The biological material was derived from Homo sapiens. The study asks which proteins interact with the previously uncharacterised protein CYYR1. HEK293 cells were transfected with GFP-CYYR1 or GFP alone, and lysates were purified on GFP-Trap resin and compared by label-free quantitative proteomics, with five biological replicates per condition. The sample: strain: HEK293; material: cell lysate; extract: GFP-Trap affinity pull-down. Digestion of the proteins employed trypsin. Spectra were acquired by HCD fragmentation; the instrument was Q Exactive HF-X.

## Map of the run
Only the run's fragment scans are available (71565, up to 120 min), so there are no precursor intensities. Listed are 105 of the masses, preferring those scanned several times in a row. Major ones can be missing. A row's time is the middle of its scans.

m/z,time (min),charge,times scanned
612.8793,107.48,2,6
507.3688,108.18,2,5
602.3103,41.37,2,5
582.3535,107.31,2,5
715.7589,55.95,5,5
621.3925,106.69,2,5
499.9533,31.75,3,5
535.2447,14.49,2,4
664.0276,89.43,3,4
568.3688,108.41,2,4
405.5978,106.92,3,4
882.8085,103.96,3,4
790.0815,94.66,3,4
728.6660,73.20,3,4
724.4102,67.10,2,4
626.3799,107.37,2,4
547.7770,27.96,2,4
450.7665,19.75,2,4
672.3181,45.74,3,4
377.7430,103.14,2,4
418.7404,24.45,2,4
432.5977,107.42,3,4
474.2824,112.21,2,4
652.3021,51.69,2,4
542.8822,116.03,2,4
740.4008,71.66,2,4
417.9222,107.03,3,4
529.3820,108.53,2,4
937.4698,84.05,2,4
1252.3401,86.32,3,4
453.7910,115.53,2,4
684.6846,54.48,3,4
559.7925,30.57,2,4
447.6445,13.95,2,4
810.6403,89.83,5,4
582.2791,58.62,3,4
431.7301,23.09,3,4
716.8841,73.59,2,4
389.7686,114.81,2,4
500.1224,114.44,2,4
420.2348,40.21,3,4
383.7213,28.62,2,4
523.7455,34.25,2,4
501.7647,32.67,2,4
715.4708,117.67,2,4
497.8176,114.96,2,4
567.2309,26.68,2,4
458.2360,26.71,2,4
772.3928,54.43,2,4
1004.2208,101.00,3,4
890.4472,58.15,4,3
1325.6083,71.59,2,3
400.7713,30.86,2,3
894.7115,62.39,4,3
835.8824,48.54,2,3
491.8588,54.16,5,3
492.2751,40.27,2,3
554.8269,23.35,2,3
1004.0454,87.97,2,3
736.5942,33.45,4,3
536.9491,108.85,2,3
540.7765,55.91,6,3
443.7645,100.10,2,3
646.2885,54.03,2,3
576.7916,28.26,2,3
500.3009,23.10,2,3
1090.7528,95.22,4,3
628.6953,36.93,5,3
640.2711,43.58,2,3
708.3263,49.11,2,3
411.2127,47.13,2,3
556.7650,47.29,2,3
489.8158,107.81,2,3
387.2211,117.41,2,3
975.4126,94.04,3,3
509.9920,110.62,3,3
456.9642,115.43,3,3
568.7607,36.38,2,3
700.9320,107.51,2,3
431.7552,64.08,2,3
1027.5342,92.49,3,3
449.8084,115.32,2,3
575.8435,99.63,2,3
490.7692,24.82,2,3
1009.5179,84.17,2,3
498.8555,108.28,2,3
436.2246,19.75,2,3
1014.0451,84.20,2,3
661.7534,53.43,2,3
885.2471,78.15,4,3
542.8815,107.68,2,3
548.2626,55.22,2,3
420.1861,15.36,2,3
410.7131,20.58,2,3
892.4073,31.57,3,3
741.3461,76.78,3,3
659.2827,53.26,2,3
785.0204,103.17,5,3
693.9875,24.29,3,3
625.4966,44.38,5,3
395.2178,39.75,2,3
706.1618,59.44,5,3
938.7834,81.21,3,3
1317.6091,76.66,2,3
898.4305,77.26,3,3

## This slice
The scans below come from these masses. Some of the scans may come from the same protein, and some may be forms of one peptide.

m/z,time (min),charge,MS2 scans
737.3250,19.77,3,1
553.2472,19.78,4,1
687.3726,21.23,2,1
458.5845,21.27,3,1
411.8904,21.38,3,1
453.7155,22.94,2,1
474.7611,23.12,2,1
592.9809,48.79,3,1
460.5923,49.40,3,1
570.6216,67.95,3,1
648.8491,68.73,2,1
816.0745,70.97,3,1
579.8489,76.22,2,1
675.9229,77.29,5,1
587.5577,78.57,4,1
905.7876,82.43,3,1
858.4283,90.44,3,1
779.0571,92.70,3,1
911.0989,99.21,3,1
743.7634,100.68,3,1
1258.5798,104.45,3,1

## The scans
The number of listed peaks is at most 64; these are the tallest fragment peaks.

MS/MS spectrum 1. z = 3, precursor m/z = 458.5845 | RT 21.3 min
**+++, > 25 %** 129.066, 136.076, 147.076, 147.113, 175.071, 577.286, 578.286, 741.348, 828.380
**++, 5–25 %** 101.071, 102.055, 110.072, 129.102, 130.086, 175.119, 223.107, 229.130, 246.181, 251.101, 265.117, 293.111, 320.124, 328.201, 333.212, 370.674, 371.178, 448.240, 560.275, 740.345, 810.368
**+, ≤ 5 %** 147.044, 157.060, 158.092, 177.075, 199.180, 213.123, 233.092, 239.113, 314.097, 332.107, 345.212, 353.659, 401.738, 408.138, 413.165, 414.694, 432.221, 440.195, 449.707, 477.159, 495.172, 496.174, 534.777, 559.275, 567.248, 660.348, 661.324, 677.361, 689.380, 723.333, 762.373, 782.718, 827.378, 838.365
Peptide candidates:
* LKEIQTTQQER 90%
Peaks accounted for: [(101.071, "Imm-Q"), (102.055, "Imm-E"), (158.092, "y1-NH3"), (175.119, "y1"), (432.221, "y3"), (560.275, "y4"), (661.324, "y5"), (762.373, "y6")]

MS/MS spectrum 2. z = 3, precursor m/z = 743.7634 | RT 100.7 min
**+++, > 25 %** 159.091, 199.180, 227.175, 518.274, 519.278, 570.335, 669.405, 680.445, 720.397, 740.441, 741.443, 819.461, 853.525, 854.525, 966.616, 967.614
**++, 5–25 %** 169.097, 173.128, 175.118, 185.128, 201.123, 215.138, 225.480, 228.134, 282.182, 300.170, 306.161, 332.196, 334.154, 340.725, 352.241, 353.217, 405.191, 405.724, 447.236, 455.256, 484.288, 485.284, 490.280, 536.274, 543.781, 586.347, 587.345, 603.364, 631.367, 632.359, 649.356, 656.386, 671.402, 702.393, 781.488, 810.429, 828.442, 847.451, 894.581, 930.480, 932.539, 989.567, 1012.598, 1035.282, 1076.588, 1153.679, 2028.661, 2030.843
Peptide candidates:
* IIPAIATTTATVSGLVALEM[+15.9949]IK 90%
Peaks accounted for: [(199.180, "a2"), (227.175, "b2"), (282.182, "internal IPA"), (353.217, "internal PAIA"), (536.274, "y4"), (649.356, "y5"), (702.393, "y6-H2O"), (720.397, "y6"), (781.488, "b8"), (819.461, "y7"), (932.539, "y8"), (989.567, "y9"), (1012.598, "y10-CH4SO"), (1076.588, "y10"), (1153.679, "b12")]
Apparently also in the isolation window: LAFWLLAVPAVGAR [z=2] - y1 175.118, b2 185.128, b3 332.196, b4 518.274, y6 570.335, y7 669.405, y8 740.441, y9 853.525

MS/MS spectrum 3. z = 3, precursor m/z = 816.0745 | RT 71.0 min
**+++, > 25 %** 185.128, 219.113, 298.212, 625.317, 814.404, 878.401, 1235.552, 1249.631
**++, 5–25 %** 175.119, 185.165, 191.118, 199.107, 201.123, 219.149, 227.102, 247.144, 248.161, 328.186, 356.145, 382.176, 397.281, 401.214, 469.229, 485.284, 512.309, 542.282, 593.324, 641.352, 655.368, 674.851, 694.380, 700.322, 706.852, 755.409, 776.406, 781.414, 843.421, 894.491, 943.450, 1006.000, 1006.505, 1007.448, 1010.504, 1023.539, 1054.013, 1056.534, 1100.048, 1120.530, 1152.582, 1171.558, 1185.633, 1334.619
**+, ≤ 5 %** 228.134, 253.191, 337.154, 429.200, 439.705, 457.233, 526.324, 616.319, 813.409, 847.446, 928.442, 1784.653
Peptide candidates:
* FVSTPFHEIMSLKDLPSDPER via the M+1 peak 90%
Peaks accounted for: [(175.119, "y1"), (219.149, "a2"), (247.144, "b2"), (401.214, "y3"), (700.322, "y6"), (813.409, "y7"), (928.442, "y8"), (1006.000, "y17^2+"), (1006.505, "y17^2+ M+1"), (1056.534, "y9"), (1100.048, "y19^2+"), (1152.582, "y10-NH3"), (1171.558, "b10-H2O")]

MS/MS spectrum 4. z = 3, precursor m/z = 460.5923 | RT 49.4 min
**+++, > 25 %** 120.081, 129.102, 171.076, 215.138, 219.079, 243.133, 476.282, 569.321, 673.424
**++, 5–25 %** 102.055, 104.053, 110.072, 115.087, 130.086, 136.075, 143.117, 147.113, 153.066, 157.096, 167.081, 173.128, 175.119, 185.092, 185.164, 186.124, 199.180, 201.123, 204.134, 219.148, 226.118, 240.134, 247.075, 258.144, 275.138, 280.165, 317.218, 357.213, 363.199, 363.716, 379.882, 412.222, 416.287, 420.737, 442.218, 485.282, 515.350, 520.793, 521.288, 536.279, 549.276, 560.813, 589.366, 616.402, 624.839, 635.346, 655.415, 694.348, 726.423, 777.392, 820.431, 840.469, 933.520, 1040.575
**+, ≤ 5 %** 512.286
Peptide candidates:
* IEPSINHILSTR 99%
Peaks accounted for: [(102.055, "Imm-E"), (110.072, "Imm-H"), (175.119, "y1"), (215.138, "a2"), (243.133, "b2"), (363.199, "y3"), (363.716, "y6^2+"), (379.882, "y10^3+"), (412.222, "y7-NH3^2+"), (420.737, "y7^2+"), (476.282, "y4"), (512.286, "y9-NH3^2+"), (520.793, "y9^2+"), (549.276, "internal PSINH"), (560.813, "y10-NH3^2+"), (569.321, "y10^2+"), (589.366, "y5"), (624.839, "y11-H2O^2+"), (726.423, "y6"), (840.469, "y7"), (1040.575, "y9")]
Apparently also in the isolation window: DMGTVVLGK [z=2] - y1 147.113, y2 204.134, b2 247.075, y3 317.218, y4 416.287, y5 515.350, y6 616.402, y7 673.424

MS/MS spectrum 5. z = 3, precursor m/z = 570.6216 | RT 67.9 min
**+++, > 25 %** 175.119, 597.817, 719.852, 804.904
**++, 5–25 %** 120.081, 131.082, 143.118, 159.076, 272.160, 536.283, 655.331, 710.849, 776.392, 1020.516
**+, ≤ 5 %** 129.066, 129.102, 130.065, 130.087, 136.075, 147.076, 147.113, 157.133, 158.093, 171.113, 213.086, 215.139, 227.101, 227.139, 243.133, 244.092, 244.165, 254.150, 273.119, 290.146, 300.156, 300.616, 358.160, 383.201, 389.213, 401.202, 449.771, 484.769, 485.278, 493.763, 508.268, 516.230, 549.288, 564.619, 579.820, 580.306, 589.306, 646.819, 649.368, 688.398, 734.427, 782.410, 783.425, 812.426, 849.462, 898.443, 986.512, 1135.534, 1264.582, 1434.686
Peptide candidates:
* TGLEDPERYLFVDR 99%
Peaks accounted for: [(120.081, "Imm-F"), (131.082, "a2"), (136.075, "Imm-Y"), (143.118, "internal GL-CO"), (158.093, "y1-NH3"), (159.076, "b2"), (171.113, "internal GL"), (175.119, "y1"), (213.086, "internal DP"), (215.139, "internal LE-CO"), (227.101, "internal PE"), (243.133, "internal LE"), (244.165, "a3"), (254.150, "b3-H2O"), (272.160, "b3"), (273.119, "y2-NH3"), (290.146, "y2"), (300.156, "internal GLE"), (358.160, "internal LED"), (383.201, "internal PER"), (389.213, "y3"), (401.202, "b4"), (484.769, "y7^2+"), (516.230, "b5"), (536.283, "y4"), (549.288, "y8^2+"), (564.619, "precursor-H2O^3+"), (589.306, "y9-NH3^2+"), (597.817, "y9^2+"), (646.819, "y10-NH3^2+"), (649.368, "y5"), (655.331, "y10^2+"), (719.852, "y11^2+"), (776.392, "y12^2+"), (804.904, "y13^2+"), (812.426, "y6")]

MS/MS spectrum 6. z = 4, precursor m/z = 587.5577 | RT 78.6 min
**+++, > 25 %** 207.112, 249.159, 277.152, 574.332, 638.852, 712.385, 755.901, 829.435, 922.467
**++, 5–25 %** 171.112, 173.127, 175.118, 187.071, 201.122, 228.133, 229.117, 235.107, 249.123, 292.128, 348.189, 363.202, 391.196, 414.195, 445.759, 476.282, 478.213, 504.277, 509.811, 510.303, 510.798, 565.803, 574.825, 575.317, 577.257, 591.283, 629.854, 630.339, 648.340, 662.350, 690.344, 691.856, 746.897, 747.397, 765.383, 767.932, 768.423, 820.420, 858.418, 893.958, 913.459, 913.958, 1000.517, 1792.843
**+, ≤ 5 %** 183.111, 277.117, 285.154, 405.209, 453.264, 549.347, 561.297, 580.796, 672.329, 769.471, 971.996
Peptide candidates:
* IYAGVGEFSFEEIRAEVFRK 99%
Peaks accounted for: [(187.071, "internal GE"), (201.122, "internal EV-CO"), (207.112, "internal YA-CO"), (228.133, "internal AGV"), (229.117, "internal EV"), (235.107, "internal YA"), (249.123, "internal EF-CO"), (249.159, "a2"), (277.117, "internal EF"), (277.152, "b2"), (285.154, "internal AGVG"), (292.128, "internal YAG"), (348.189, "b3"), (391.196, "internal YAGV"), (405.209, "b4"), (453.264, "y7^2+"), (476.282, "a5"), (504.277, "b5"), (509.811, "y8^2+"), (549.347, "y4"), (561.297, "b6"), (574.332, "y9^2+"), (629.854, "y10-H2O^2+"), (630.339, "y10-NH3^2+"), (638.852, "y10^2+"), (648.340, "y16^3+"), (662.350, "a7"), (672.329, "b7-H2O"), (690.344, "b7"), (712.385, "y11^2+"), (746.897, "y12-H2O^2+"), (747.397, "y12-NH3^2+"), (755.901, "y12^2+"), (820.420, "y13-H2O^2+"), (829.435, "y13^2+"), (893.958, "y14^2+"), (913.459, "y15-H2O^2+"), (913.958, "y15-NH3^2+"), (922.467, "y15^2+"), (971.996, "y16^2+"), (1000.517, "y17^2+")]

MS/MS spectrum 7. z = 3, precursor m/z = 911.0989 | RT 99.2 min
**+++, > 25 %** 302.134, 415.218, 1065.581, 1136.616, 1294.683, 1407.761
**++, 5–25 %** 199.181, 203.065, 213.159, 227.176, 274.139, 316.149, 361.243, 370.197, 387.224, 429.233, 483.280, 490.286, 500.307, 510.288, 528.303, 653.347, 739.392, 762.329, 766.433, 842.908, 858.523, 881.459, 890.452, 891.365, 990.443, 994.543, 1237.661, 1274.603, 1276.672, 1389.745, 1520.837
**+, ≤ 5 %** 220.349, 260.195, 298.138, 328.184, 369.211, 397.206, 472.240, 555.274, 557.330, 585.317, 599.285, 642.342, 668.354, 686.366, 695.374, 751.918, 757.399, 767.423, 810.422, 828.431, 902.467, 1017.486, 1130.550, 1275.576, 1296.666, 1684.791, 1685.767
Peptide candidates:
* ICDPGLTAFEPEALGNLVEGMDFHR 90%
Peaks accounted for: [(599.285, "b6"), (762.329, "y6"), (842.908, "y15^2+"), (891.365, "y7"), (990.443, "y8"), (1274.603, "y11"), (1684.791, "y15")]
Apparently also in the isolation window: SDVLLGTAALDIYETLK [z=2] - b2 203.065, y2 260.195, b3 302.134, y3 361.243, b4 415.218, y4 490.286, b5 528.303, y5 653.347, b7 686.366, y6 766.433, y7 881.459, y8 994.543, y9 1065.581, y10 1136.616, y11 1237.661, y12 1294.683, y13 1407.761

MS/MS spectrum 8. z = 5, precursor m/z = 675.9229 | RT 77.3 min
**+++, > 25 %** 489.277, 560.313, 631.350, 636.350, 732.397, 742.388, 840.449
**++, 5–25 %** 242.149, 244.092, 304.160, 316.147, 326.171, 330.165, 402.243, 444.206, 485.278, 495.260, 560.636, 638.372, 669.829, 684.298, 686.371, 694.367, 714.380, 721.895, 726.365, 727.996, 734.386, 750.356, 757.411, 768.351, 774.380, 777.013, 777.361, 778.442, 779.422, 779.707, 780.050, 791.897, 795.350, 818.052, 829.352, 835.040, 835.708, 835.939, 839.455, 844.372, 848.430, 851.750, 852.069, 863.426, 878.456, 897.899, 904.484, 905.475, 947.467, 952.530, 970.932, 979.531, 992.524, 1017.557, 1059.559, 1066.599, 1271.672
Peptide candidates:
* SDLQM[+15.9949]AVLSFEKDDDHNGHIDFITAASNLR 90%
Peaks accounted for: [(316.147, "b3"), (402.243, "y3"), (444.206, "b4"), (489.277, "y4"), (560.313, "y5"), (631.350, "y6"), (714.380, "y7-H2O"), (732.397, "y7"), (795.350, "b21^3+"), (844.372, "b22^3+")]

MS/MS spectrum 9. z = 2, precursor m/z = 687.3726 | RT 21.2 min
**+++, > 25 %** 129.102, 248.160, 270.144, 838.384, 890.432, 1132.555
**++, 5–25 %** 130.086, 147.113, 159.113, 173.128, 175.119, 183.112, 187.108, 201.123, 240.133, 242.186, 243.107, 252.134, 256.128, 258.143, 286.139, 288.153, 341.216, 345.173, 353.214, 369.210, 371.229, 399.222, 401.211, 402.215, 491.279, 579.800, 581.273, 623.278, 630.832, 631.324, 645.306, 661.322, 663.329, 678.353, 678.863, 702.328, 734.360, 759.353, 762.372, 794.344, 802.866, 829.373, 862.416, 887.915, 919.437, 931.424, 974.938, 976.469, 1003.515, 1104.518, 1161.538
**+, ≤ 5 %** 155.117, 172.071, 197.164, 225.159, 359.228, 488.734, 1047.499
The same neutral mass as scan 1, at another charge and at about the same time. Shared peaks include scan 1's y1, y5 and y6.
Peptide candidates:
* LKEIQTTQQER 99%
Peaks accounted for: [(175.119, "y1"), (225.159, "b2-NH3"), (242.186, "b2"), (353.214, "b3-H2O"), (371.229, "b3"), (399.222, "b7-NH3^2+"), (630.832, "y10^2+"), (661.322, "y5"), (678.863, "precursor-NH3^2+"), (762.372, "y6"), (890.432, "y7"), (1003.515, "y8"), (1132.555, "y9")]
Apparently also in the isolation window: LSSVASNGGGAGGAGGGAAGDKDTK [z=3] - y1 147.113, b2 201.123, y2 248.160, b3 288.153, y4 491.279, y6 663.329, y11 976.469, y12 1047.499, y13 1104.518

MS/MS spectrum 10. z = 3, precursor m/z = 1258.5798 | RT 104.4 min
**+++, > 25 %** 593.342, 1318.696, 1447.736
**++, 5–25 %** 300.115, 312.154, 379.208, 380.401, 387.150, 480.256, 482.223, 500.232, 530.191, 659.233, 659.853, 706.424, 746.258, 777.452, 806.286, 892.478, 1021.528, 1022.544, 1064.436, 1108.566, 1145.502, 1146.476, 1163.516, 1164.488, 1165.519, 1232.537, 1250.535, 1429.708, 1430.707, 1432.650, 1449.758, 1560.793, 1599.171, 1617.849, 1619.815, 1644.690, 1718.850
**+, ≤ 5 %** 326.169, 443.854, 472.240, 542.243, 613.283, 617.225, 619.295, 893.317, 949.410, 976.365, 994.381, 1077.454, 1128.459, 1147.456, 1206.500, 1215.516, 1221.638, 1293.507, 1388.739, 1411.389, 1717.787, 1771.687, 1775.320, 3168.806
Peptide candidates:
* TSESITSNEDVSPDVCDEFTGIEPLSEDAIITGFR 99%
Peaks accounted for: [(300.115, "b3-H2O"), (312.154, "internal PDV"), (379.208, "y3"), (387.150, "b4-H2O"), (480.256, "y4"), (500.232, "b5-H2O"), (530.191, "internal PDVCD"), (542.243, "internal PLSED"), (593.342, "y5"), (613.283, "internal PLSEDA"), (619.295, "b6"), (659.233, "internal PDVCDE"), (659.853, "y12^2+"), (706.424, "y6"), (777.452, "y7"), (892.478, "y8"), (949.410, "b9"), (1021.528, "y9"), (1064.436, "b10"), (1108.566, "y10"), (1145.502, "b11-H2O"), (1146.476, "b11-NH3"), (1163.516, "b11"), (1221.638, "y11"), (1232.537, "b12-H2O"), (1250.535, "b12"), (1318.696, "y12"), (1430.707, "y13-NH3"), (1447.736, "y13"), (1617.849, "y15")]

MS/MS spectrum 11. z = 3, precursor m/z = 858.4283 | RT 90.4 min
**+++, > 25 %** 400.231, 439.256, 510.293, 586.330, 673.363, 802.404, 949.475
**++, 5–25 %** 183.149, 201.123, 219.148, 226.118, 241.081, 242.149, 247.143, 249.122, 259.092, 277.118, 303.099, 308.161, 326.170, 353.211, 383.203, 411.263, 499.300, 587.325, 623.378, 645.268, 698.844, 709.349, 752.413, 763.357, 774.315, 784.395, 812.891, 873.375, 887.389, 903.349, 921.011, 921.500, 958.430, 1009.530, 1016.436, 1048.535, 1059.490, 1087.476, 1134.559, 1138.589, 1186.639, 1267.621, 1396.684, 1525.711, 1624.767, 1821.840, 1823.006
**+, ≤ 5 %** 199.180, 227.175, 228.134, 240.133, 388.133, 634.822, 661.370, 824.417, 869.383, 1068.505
Peptide candidates:
* [-17.0265]-QTLLALEKEEEEEVFESSVPQR 99%
Peaks accounted for: [(199.180, "internal LL-CO"), (219.148, "internal VF-CO"), (226.118, "internal PQ"), (227.175, "internal LL"), (241.081, "internal EE-H2O"), (247.143, "internal VF"), (249.122, "internal FE-CO"), (259.092, "internal EE"), (277.118, "internal FE"), (308.161, "b3-H2O"), (326.170, "b3"), (383.203, "y3-NH3"), (388.133, "internal EEE"), (400.231, "y3"), (439.256, "b4"), (499.300, "y4"), (510.293, "b5"), (586.330, "y5"), (623.378, "b6"), (673.363, "y6"), (698.844, "b12^2+"), (752.413, "b7"), (763.357, "b13^2+"), (784.395, "y7-H2O"), (802.404, "y7"), (812.891, "b14^2+"), (949.475, "y8"), (1048.535, "y9"), (1059.490, "y18-NH3^2+"), (1138.589, "b10"), (1267.621, "b11"), (1396.684, "b12"), (1525.711, "b13"), (1624.767, "b14"), (1821.840, "y15")]

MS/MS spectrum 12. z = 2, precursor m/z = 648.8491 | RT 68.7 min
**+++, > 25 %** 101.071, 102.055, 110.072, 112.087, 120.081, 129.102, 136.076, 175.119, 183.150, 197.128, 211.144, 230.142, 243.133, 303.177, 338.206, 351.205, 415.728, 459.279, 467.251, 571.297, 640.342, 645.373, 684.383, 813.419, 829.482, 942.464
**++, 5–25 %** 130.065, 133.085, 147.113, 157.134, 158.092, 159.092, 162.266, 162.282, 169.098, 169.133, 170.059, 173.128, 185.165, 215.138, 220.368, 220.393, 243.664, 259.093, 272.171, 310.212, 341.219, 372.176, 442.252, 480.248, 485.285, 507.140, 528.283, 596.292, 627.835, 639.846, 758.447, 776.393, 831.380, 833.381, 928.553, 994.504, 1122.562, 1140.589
Peptide candidates:
* [-17.0265]-QLLEELERQR 99%
Peaks accounted for: [(101.071, "Imm-Q"), (102.055, "Imm-E"), (112.087, "Imm-R-NH3"), (158.092, "y1-NH3"), (175.119, "y1"), (197.128, "a2"), (215.138, "internal LE-CO"), (243.133, "internal LE"), (259.093, "internal EE"), (303.177, "y2"), (310.212, "a3"), (338.206, "b3"), (351.205, "y5^2+"), (372.176, "internal LEE"), (415.728, "y6^2+"), (442.252, "y3-NH3"), (459.279, "y3"), (467.251, "b4"), (480.248, "y7^2+"), (528.283, "y8-NH3^2+"), (571.297, "y4-NH3"), (596.292, "b5"), (639.846, "precursor-H2O^2+"), (640.342, "precursor-NH3^2+"), (684.383, "y5-NH3"), (813.419, "y6-NH3"), (942.464, "y7-NH3")]

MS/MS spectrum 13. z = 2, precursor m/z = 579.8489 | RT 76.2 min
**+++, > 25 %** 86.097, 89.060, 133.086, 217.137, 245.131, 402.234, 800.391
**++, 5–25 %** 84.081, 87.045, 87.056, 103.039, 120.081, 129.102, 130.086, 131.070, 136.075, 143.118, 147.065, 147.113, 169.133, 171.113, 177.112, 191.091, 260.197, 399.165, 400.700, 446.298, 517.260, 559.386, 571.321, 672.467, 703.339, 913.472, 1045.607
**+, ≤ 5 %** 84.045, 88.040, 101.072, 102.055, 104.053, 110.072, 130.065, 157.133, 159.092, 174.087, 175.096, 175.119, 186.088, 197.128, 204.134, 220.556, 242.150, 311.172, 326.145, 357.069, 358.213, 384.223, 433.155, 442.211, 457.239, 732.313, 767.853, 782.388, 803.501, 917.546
Peptide candidates:
* LGANMLISVLK 99%
Peaks accounted for: [(84.081, "Imm-K-NH3"), (86.097, "Imm-L/I"), (87.056, "Imm-N"), (104.053, "Imm-M"), (129.102, "y1-H2O"), (130.086, "y1-NH3"), (143.118, "a2"), (147.113, "y1"), (171.113, "b2"), (242.150, "b3"), (260.197, "y2"), (446.298, "y4"), (559.386, "y5"), (672.467, "y6"), (803.501, "y7"), (917.546, "y8"), (1045.607, "y10")]
Apparently also in the isolation window: IMLPWDPTGK [z=2] - y2 204.134, b2 245.131, b3 358.213, y4 402.234, y5 517.260, y6 703.339, y7 800.391, y8 913.472

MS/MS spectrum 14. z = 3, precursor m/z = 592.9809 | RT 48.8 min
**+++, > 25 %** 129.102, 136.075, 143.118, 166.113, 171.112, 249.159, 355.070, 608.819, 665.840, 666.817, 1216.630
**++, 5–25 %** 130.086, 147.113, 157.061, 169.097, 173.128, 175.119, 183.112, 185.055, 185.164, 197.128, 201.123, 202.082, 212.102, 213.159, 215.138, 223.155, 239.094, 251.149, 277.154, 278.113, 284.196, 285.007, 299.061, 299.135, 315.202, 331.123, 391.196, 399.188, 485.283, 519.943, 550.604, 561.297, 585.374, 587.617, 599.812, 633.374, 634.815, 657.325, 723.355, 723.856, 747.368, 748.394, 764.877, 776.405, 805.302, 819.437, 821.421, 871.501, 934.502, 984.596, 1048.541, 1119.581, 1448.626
Peptide candidates:
* AVIYNPATQADWTAKK 99%
Peaks accounted for: [(129.102, "y1-H2O"), (130.086, "y1-NH3"), (136.075, "Imm-Y"), (143.118, "a2"), (147.113, "y1"), (171.112, "b2"), (284.196, "b3"), (391.196, "internal IYN"), (561.297, "b5"), (599.812, "y11-H2O^2+"), (608.819, "y11^2+"), (633.374, "y5"), (657.325, "y12-NH3^2+"), (665.840, "y12^2+"), (747.368, "y13^2+"), (748.394, "y6"), (819.437, "y7"), (1048.541, "y9"), (1119.581, "y10"), (1216.630, "y11")]

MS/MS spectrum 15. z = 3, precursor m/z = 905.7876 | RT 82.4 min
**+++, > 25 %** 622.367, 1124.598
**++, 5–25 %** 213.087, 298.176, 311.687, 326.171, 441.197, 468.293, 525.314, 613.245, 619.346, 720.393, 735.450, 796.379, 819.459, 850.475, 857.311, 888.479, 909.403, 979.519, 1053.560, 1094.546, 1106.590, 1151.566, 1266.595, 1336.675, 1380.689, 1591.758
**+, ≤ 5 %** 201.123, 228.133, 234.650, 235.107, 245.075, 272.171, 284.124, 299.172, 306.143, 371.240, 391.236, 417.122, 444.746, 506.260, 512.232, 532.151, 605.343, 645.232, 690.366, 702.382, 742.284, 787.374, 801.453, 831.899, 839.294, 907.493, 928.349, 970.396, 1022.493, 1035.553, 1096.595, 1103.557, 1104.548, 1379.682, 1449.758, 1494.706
Peptide candidates:
* KYVDLTVSFAPDIDGDEDLPGPPVR 99%
Peaks accounted for: [(201.123, "internal TV"), (213.087, "internal PD"), (234.650, "y4^2+"), (235.107, "internal SF"), (245.075, "internal DE"), (284.124, "internal APD"), (306.143, "internal SFA"), (311.687, "y6^2+"), (326.171, "internal PDI"), (371.240, "y3"), (391.236, "b3"), (417.122, "internal DGDE"), (441.197, "internal PDID"), (444.746, "b8-H2O^2+"), (468.293, "y4"), (506.260, "b4"), (525.314, "y5"), (605.343, "y6-NH3"), (613.245, "internal PDIDGD"), (619.346, "b5"), (622.367, "y6"), (702.382, "b6-H2O"), (720.393, "b6"), (735.450, "y7"), (787.374, "y15-H2O^2+"), (796.379, "y15^2+"), (801.453, "b7-H2O"), (819.459, "b7"), (831.899, "y16^2+"), (850.475, "y8"), (888.479, "b8-H2O"), (979.519, "y9"), (1035.553, "b9-H2O"), (1053.560, "b9"), (1094.546, "y10"), (1096.595, "a10"), (1106.590, "b10-H2O"), (1124.598, "b10"), (1151.566, "y11"), (1266.595, "y12"), (1336.675, "b12"), (1379.682, "y13"), (1380.689, "y13 M+1"), (1449.758, "b13"), (1494.706, "y14"), (1591.758, "y15")]

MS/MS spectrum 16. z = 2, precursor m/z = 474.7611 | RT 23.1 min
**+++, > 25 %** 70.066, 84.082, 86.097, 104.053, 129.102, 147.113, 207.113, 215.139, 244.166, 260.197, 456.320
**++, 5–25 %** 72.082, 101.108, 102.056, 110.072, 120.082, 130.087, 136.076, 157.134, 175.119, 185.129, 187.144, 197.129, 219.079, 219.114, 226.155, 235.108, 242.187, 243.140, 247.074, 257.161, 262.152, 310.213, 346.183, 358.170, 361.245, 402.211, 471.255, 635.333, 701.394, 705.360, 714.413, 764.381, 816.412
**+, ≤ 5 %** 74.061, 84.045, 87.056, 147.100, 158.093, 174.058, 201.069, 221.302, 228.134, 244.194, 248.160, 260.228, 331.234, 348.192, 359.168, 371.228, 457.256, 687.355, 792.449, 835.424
Peptide candidates:
* SFLNKDPK 90%
Peaks accounted for: [(70.066, "Imm-P"), (84.082, "Imm-K-NH3"), (86.097, "Imm-L/I"), (87.056, "Imm-N"), (101.108, "Imm-K"), (120.082, "Imm-F"), (129.102, "y1-H2O"), (130.087, "y1-NH3"), (147.113, "y1"), (207.113, "a2"), (226.155, "y2-H2O"), (235.108, "b2"), (244.166, "y2"), (348.192, "b3"), (358.170, "internal NKD"), (471.255, "internal LNKD"), (705.360, "b6"), (714.413, "y6")]

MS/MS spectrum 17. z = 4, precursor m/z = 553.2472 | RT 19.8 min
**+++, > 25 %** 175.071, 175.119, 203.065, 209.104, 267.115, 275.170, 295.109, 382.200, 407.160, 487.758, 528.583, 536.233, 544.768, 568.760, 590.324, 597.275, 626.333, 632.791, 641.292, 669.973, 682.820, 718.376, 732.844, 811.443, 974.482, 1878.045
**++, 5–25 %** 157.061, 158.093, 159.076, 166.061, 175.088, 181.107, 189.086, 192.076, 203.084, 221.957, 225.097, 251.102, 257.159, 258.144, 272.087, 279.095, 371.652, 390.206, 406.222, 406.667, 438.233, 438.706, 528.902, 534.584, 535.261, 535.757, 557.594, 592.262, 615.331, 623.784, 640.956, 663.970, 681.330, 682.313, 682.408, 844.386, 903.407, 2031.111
Peptide candidates:
* DSSTMSHTVAGGGSGDHSHQVR 90%
Peaks accounted for: [(158.093, "y1-NH3"), (175.071, "a2"), (175.119, "y1"), (203.065, "b2"), (257.159, "y2-NH3"), (272.087, "b3-H2O"), (382.200, "y6^2+"), (407.160, "internal SSTM"), (534.584, "y16^3+"), (568.760, "y11^2+"), (597.275, "y12^2+"), (623.784, "y13-H2O^2+"), (626.333, "y5"), (632.791, "y13^2+"), (640.956, "y19^3+"), (641.292, "y19^3+ M+1"), (669.973, "y20^3+"), (682.313, "y14^2+"), (682.820, "y14^2+ M+1"), (732.844, "y15^2+")]

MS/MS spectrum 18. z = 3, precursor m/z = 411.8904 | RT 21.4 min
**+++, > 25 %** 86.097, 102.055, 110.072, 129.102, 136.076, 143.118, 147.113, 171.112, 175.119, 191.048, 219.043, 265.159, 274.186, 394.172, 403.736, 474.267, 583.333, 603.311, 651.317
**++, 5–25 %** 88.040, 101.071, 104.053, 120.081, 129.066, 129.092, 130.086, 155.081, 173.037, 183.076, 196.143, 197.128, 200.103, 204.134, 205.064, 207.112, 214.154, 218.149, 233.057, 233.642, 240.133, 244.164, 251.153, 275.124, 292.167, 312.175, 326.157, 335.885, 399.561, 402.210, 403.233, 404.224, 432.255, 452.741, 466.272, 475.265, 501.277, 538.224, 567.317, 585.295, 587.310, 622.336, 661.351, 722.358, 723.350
Peptide candidates:
* SFLNKDPKER 85%
Peaks accounted for: [(86.097, "Imm-L/I"), (88.040, "Imm-D"), (102.055, "Imm-E"), (120.081, "Imm-F"), (175.119, "y1"), (207.112, "a2"), (265.159, "y4^2+"), (432.255, "y3")]

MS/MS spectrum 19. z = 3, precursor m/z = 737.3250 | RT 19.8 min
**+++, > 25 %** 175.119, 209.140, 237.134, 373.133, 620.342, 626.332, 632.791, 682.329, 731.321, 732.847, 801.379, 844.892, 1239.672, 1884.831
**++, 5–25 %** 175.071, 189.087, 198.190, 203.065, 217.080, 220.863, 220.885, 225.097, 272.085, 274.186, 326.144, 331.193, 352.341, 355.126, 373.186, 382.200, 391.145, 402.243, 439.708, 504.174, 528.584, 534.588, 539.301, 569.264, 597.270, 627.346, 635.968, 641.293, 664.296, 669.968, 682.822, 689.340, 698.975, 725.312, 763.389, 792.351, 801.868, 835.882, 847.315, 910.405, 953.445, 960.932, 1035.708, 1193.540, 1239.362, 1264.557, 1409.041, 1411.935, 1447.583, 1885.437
Same neutral mass as scan 17, at another charge and at about the same time. The peaks in common include that scan's y1, y5, y6^2+, y12^2+, y13^2+, y14^2+, y15^2+ and y20^3+.
Peptide candidates:
* DSSTMSHTVAGGGSGDHSHQVR 99%
Peaks accounted for: [(175.071, "a2"), (175.119, "y1"), (189.087, "internal ST"), (203.065, "b2"), (225.097, "internal SH"), (272.085, "b3-H2O"), (274.186, "y2"), (326.144, "internal SHT"), (373.133, "b4-H2O"), (382.200, "y6^2+"), (391.145, "b4"), (402.243, "y3"), (439.708, "y7^2+"), (504.174, "b5-H2O"), (539.301, "y4"), (597.270, "y12^2+"), (626.332, "y5"), (632.791, "y13^2+"), (669.968, "y20^3+"), (682.329, "y14^2+"), (731.321, "precursor-H2O^3+"), (732.847, "y15^2+"), (763.389, "y6"), (801.379, "y16^2+"), (835.882, "y17-H2O^2+"), (844.892, "y17^2+"), (847.315, "b8"), (910.405, "y18^2+"), (960.932, "y19^2+"), (1193.540, "y12"), (1264.557, "y13"), (1447.583, "b16")]

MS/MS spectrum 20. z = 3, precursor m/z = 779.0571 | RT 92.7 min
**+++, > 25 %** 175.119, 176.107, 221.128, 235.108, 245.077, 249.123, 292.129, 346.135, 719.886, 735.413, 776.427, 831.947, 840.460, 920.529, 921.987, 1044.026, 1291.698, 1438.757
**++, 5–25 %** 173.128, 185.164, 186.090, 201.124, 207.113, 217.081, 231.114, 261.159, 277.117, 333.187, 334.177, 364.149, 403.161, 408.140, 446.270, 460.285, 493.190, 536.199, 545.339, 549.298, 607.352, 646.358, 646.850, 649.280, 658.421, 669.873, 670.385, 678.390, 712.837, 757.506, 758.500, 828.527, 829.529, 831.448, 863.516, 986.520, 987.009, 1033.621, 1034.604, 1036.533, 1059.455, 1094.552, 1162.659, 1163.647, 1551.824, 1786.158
Peptide candidates:
* FTDEYQLFEELGKGAFSVVR 99%
Peaks accounted for: [(175.119, "y1"), (217.081, "internal TD"), (221.128, "a2"), (231.114, "b2-H2O"), (245.077, "internal DE"), (249.123, "b2"), (261.159, "internal LF"), (277.117, "internal FE"), (292.129, "internal YQ"), (346.135, "b3-H2O"), (364.149, "b3"), (408.140, "internal DEY"), (460.285, "y4"), (493.190, "b4"), (536.199, "internal DEYQ"), (607.352, "y5"), (646.358, "y12^2+"), (678.390, "y6"), (719.886, "y13^2+"), (735.413, "y7"), (776.427, "y14^2+"), (831.448, "y15-H2O^2+"), (831.947, "y15-NH3^2+"), (840.460, "y15^2+"), (863.516, "y8"), (920.529, "y9"), (921.987, "y16^2+"), (986.520, "y17^2+"), (1033.621, "y10"), (1044.026, "y18^2+"), (1094.552, "y19^2+"), (1162.659, "y11"), (1291.698, "y12"), (1438.757, "y13")]
Apparently also in the isolation window: SFVPNM[+15.9949]IGGASQADLAVLVISAR [z=3] - b2 235.108, y3 333.187, b3 334.177, y4 446.270, y5 545.339, y6 658.421, y8 828.527

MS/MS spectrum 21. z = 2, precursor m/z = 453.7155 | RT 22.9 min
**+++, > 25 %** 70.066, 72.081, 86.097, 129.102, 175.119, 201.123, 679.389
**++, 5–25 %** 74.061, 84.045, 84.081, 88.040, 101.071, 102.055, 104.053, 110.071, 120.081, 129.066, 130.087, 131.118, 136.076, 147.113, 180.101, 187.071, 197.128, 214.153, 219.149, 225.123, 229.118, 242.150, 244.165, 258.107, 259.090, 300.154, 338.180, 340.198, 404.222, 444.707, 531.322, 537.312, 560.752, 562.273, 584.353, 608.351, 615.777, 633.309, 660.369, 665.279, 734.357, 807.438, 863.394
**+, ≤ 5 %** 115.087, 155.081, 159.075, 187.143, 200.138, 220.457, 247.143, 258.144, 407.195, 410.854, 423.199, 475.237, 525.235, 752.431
Peptide candidates:
* QIEEMEK 60%
Peaks accounted for: [(84.045, "Imm-E-H2O"), (84.081, "Imm-K-NH3"), (86.097, "Imm-L/I"), (101.071, "a1"), (102.055, "Imm-E"), (104.053, "Imm-M"), (129.102, "y1-H2O"), (130.087, "y1-NH3"), (147.113, "y1"), (214.153, "a2"), (225.123, "b2-NH3"), (242.150, "b2"), (258.144, "y2-H2O"), (407.195, "y3"), (444.707, "precursor-H2O^2+"), (665.279, "y5")]

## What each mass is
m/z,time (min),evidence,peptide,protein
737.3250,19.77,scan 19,DSSTMSHTVAGGGSGDHSHQVR,PRKCI
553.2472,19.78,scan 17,DSSTMSHTVAGGGSGDHSHQVR,PRKCI
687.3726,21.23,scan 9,LKEIQTTQQER,BUB1B
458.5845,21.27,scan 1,LKEIQTTQQER,BUB1B
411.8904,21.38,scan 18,SFLNKDPKER,PRKCI
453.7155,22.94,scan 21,QIEEMEK (uncertain),"BUB1B, if the peptide is right"
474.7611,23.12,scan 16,SFLNKDPK,PRKCI
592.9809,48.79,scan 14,AVIYNPATQADWTAKK,MYH10
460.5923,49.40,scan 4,IEPSINHILSTR,BUB1B
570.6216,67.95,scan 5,TGLEDPERYLFVDR,MYH10
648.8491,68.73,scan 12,[-17.0265]-QLLEELERQR,ARGLU1
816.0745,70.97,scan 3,FVSTPFHEIMSLKDLPSDPER via the M+1 peak,BUB1B
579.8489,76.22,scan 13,LGANMLISVLK,MTFMT
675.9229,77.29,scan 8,SDLQM[+15.9949]AVLSFEKDDDHNGHIDFITAASNLR,UBA6
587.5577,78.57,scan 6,IYAGVGEFSFEEIRAEVFRK,BUB1B
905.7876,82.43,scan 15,KYVDLTVSFAPDIDGDEDLPGPPVR,UBA6
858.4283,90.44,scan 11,[-17.0265]-QTLLALEKEEEEEVFESSVPQR,BUB1B
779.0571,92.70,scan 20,FTDEYQLFEELGKGAFSVVR,CAMK2D
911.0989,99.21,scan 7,ICDPGLTAFEPEALGNLVEGMDFHR,CAMK2D
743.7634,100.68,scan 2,IIPAIATTTATVSGLVALEM[+15.9949]IK,UBA6
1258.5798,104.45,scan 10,TSESITSNEDVSPDVCDEFTGIEPLSEDAIITGFR,BUB1B

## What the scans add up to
- Scans 1, 3, 4, 6, 9, 10 and 11: 6 peptides of Mitotic checkpoint serine/threonine-protein kinase BUB1 beta (BUB1B, O60566). These scans cover residues 203-224, 358-369, 403-422, 453-463, 563-597 and 617-637 of its 1050 residues. Scan 21 may belong here too.
- Scans 2, 8 and 15: 3 peptides of Ubiquitin-like modifier-activating enzyme 6 (UBA6, A0AVT1). These scans cover residues 840-869, 890-911 and 1020-1044 of its 1052 residues.
- Scans 5 and 14: 2 peptides of Myosin-10 (MYH10, P35580). These scans cover residues 5-34 of its 1976 residues.
- Scans 7 and 20: 2 peptides of Calcium/calmodulin-dependent protein kinase type II subunit delta (CAMK2D, Q13557). These scans cover residues 10-29 and 372-396 of its 499 residues.
- Scans 16, 17, 18 and 19: 3 peptides of Protein kinase C iota type (PRKCI, P41743). These scans cover residues 6-27 and 495-504 of its 596 residues.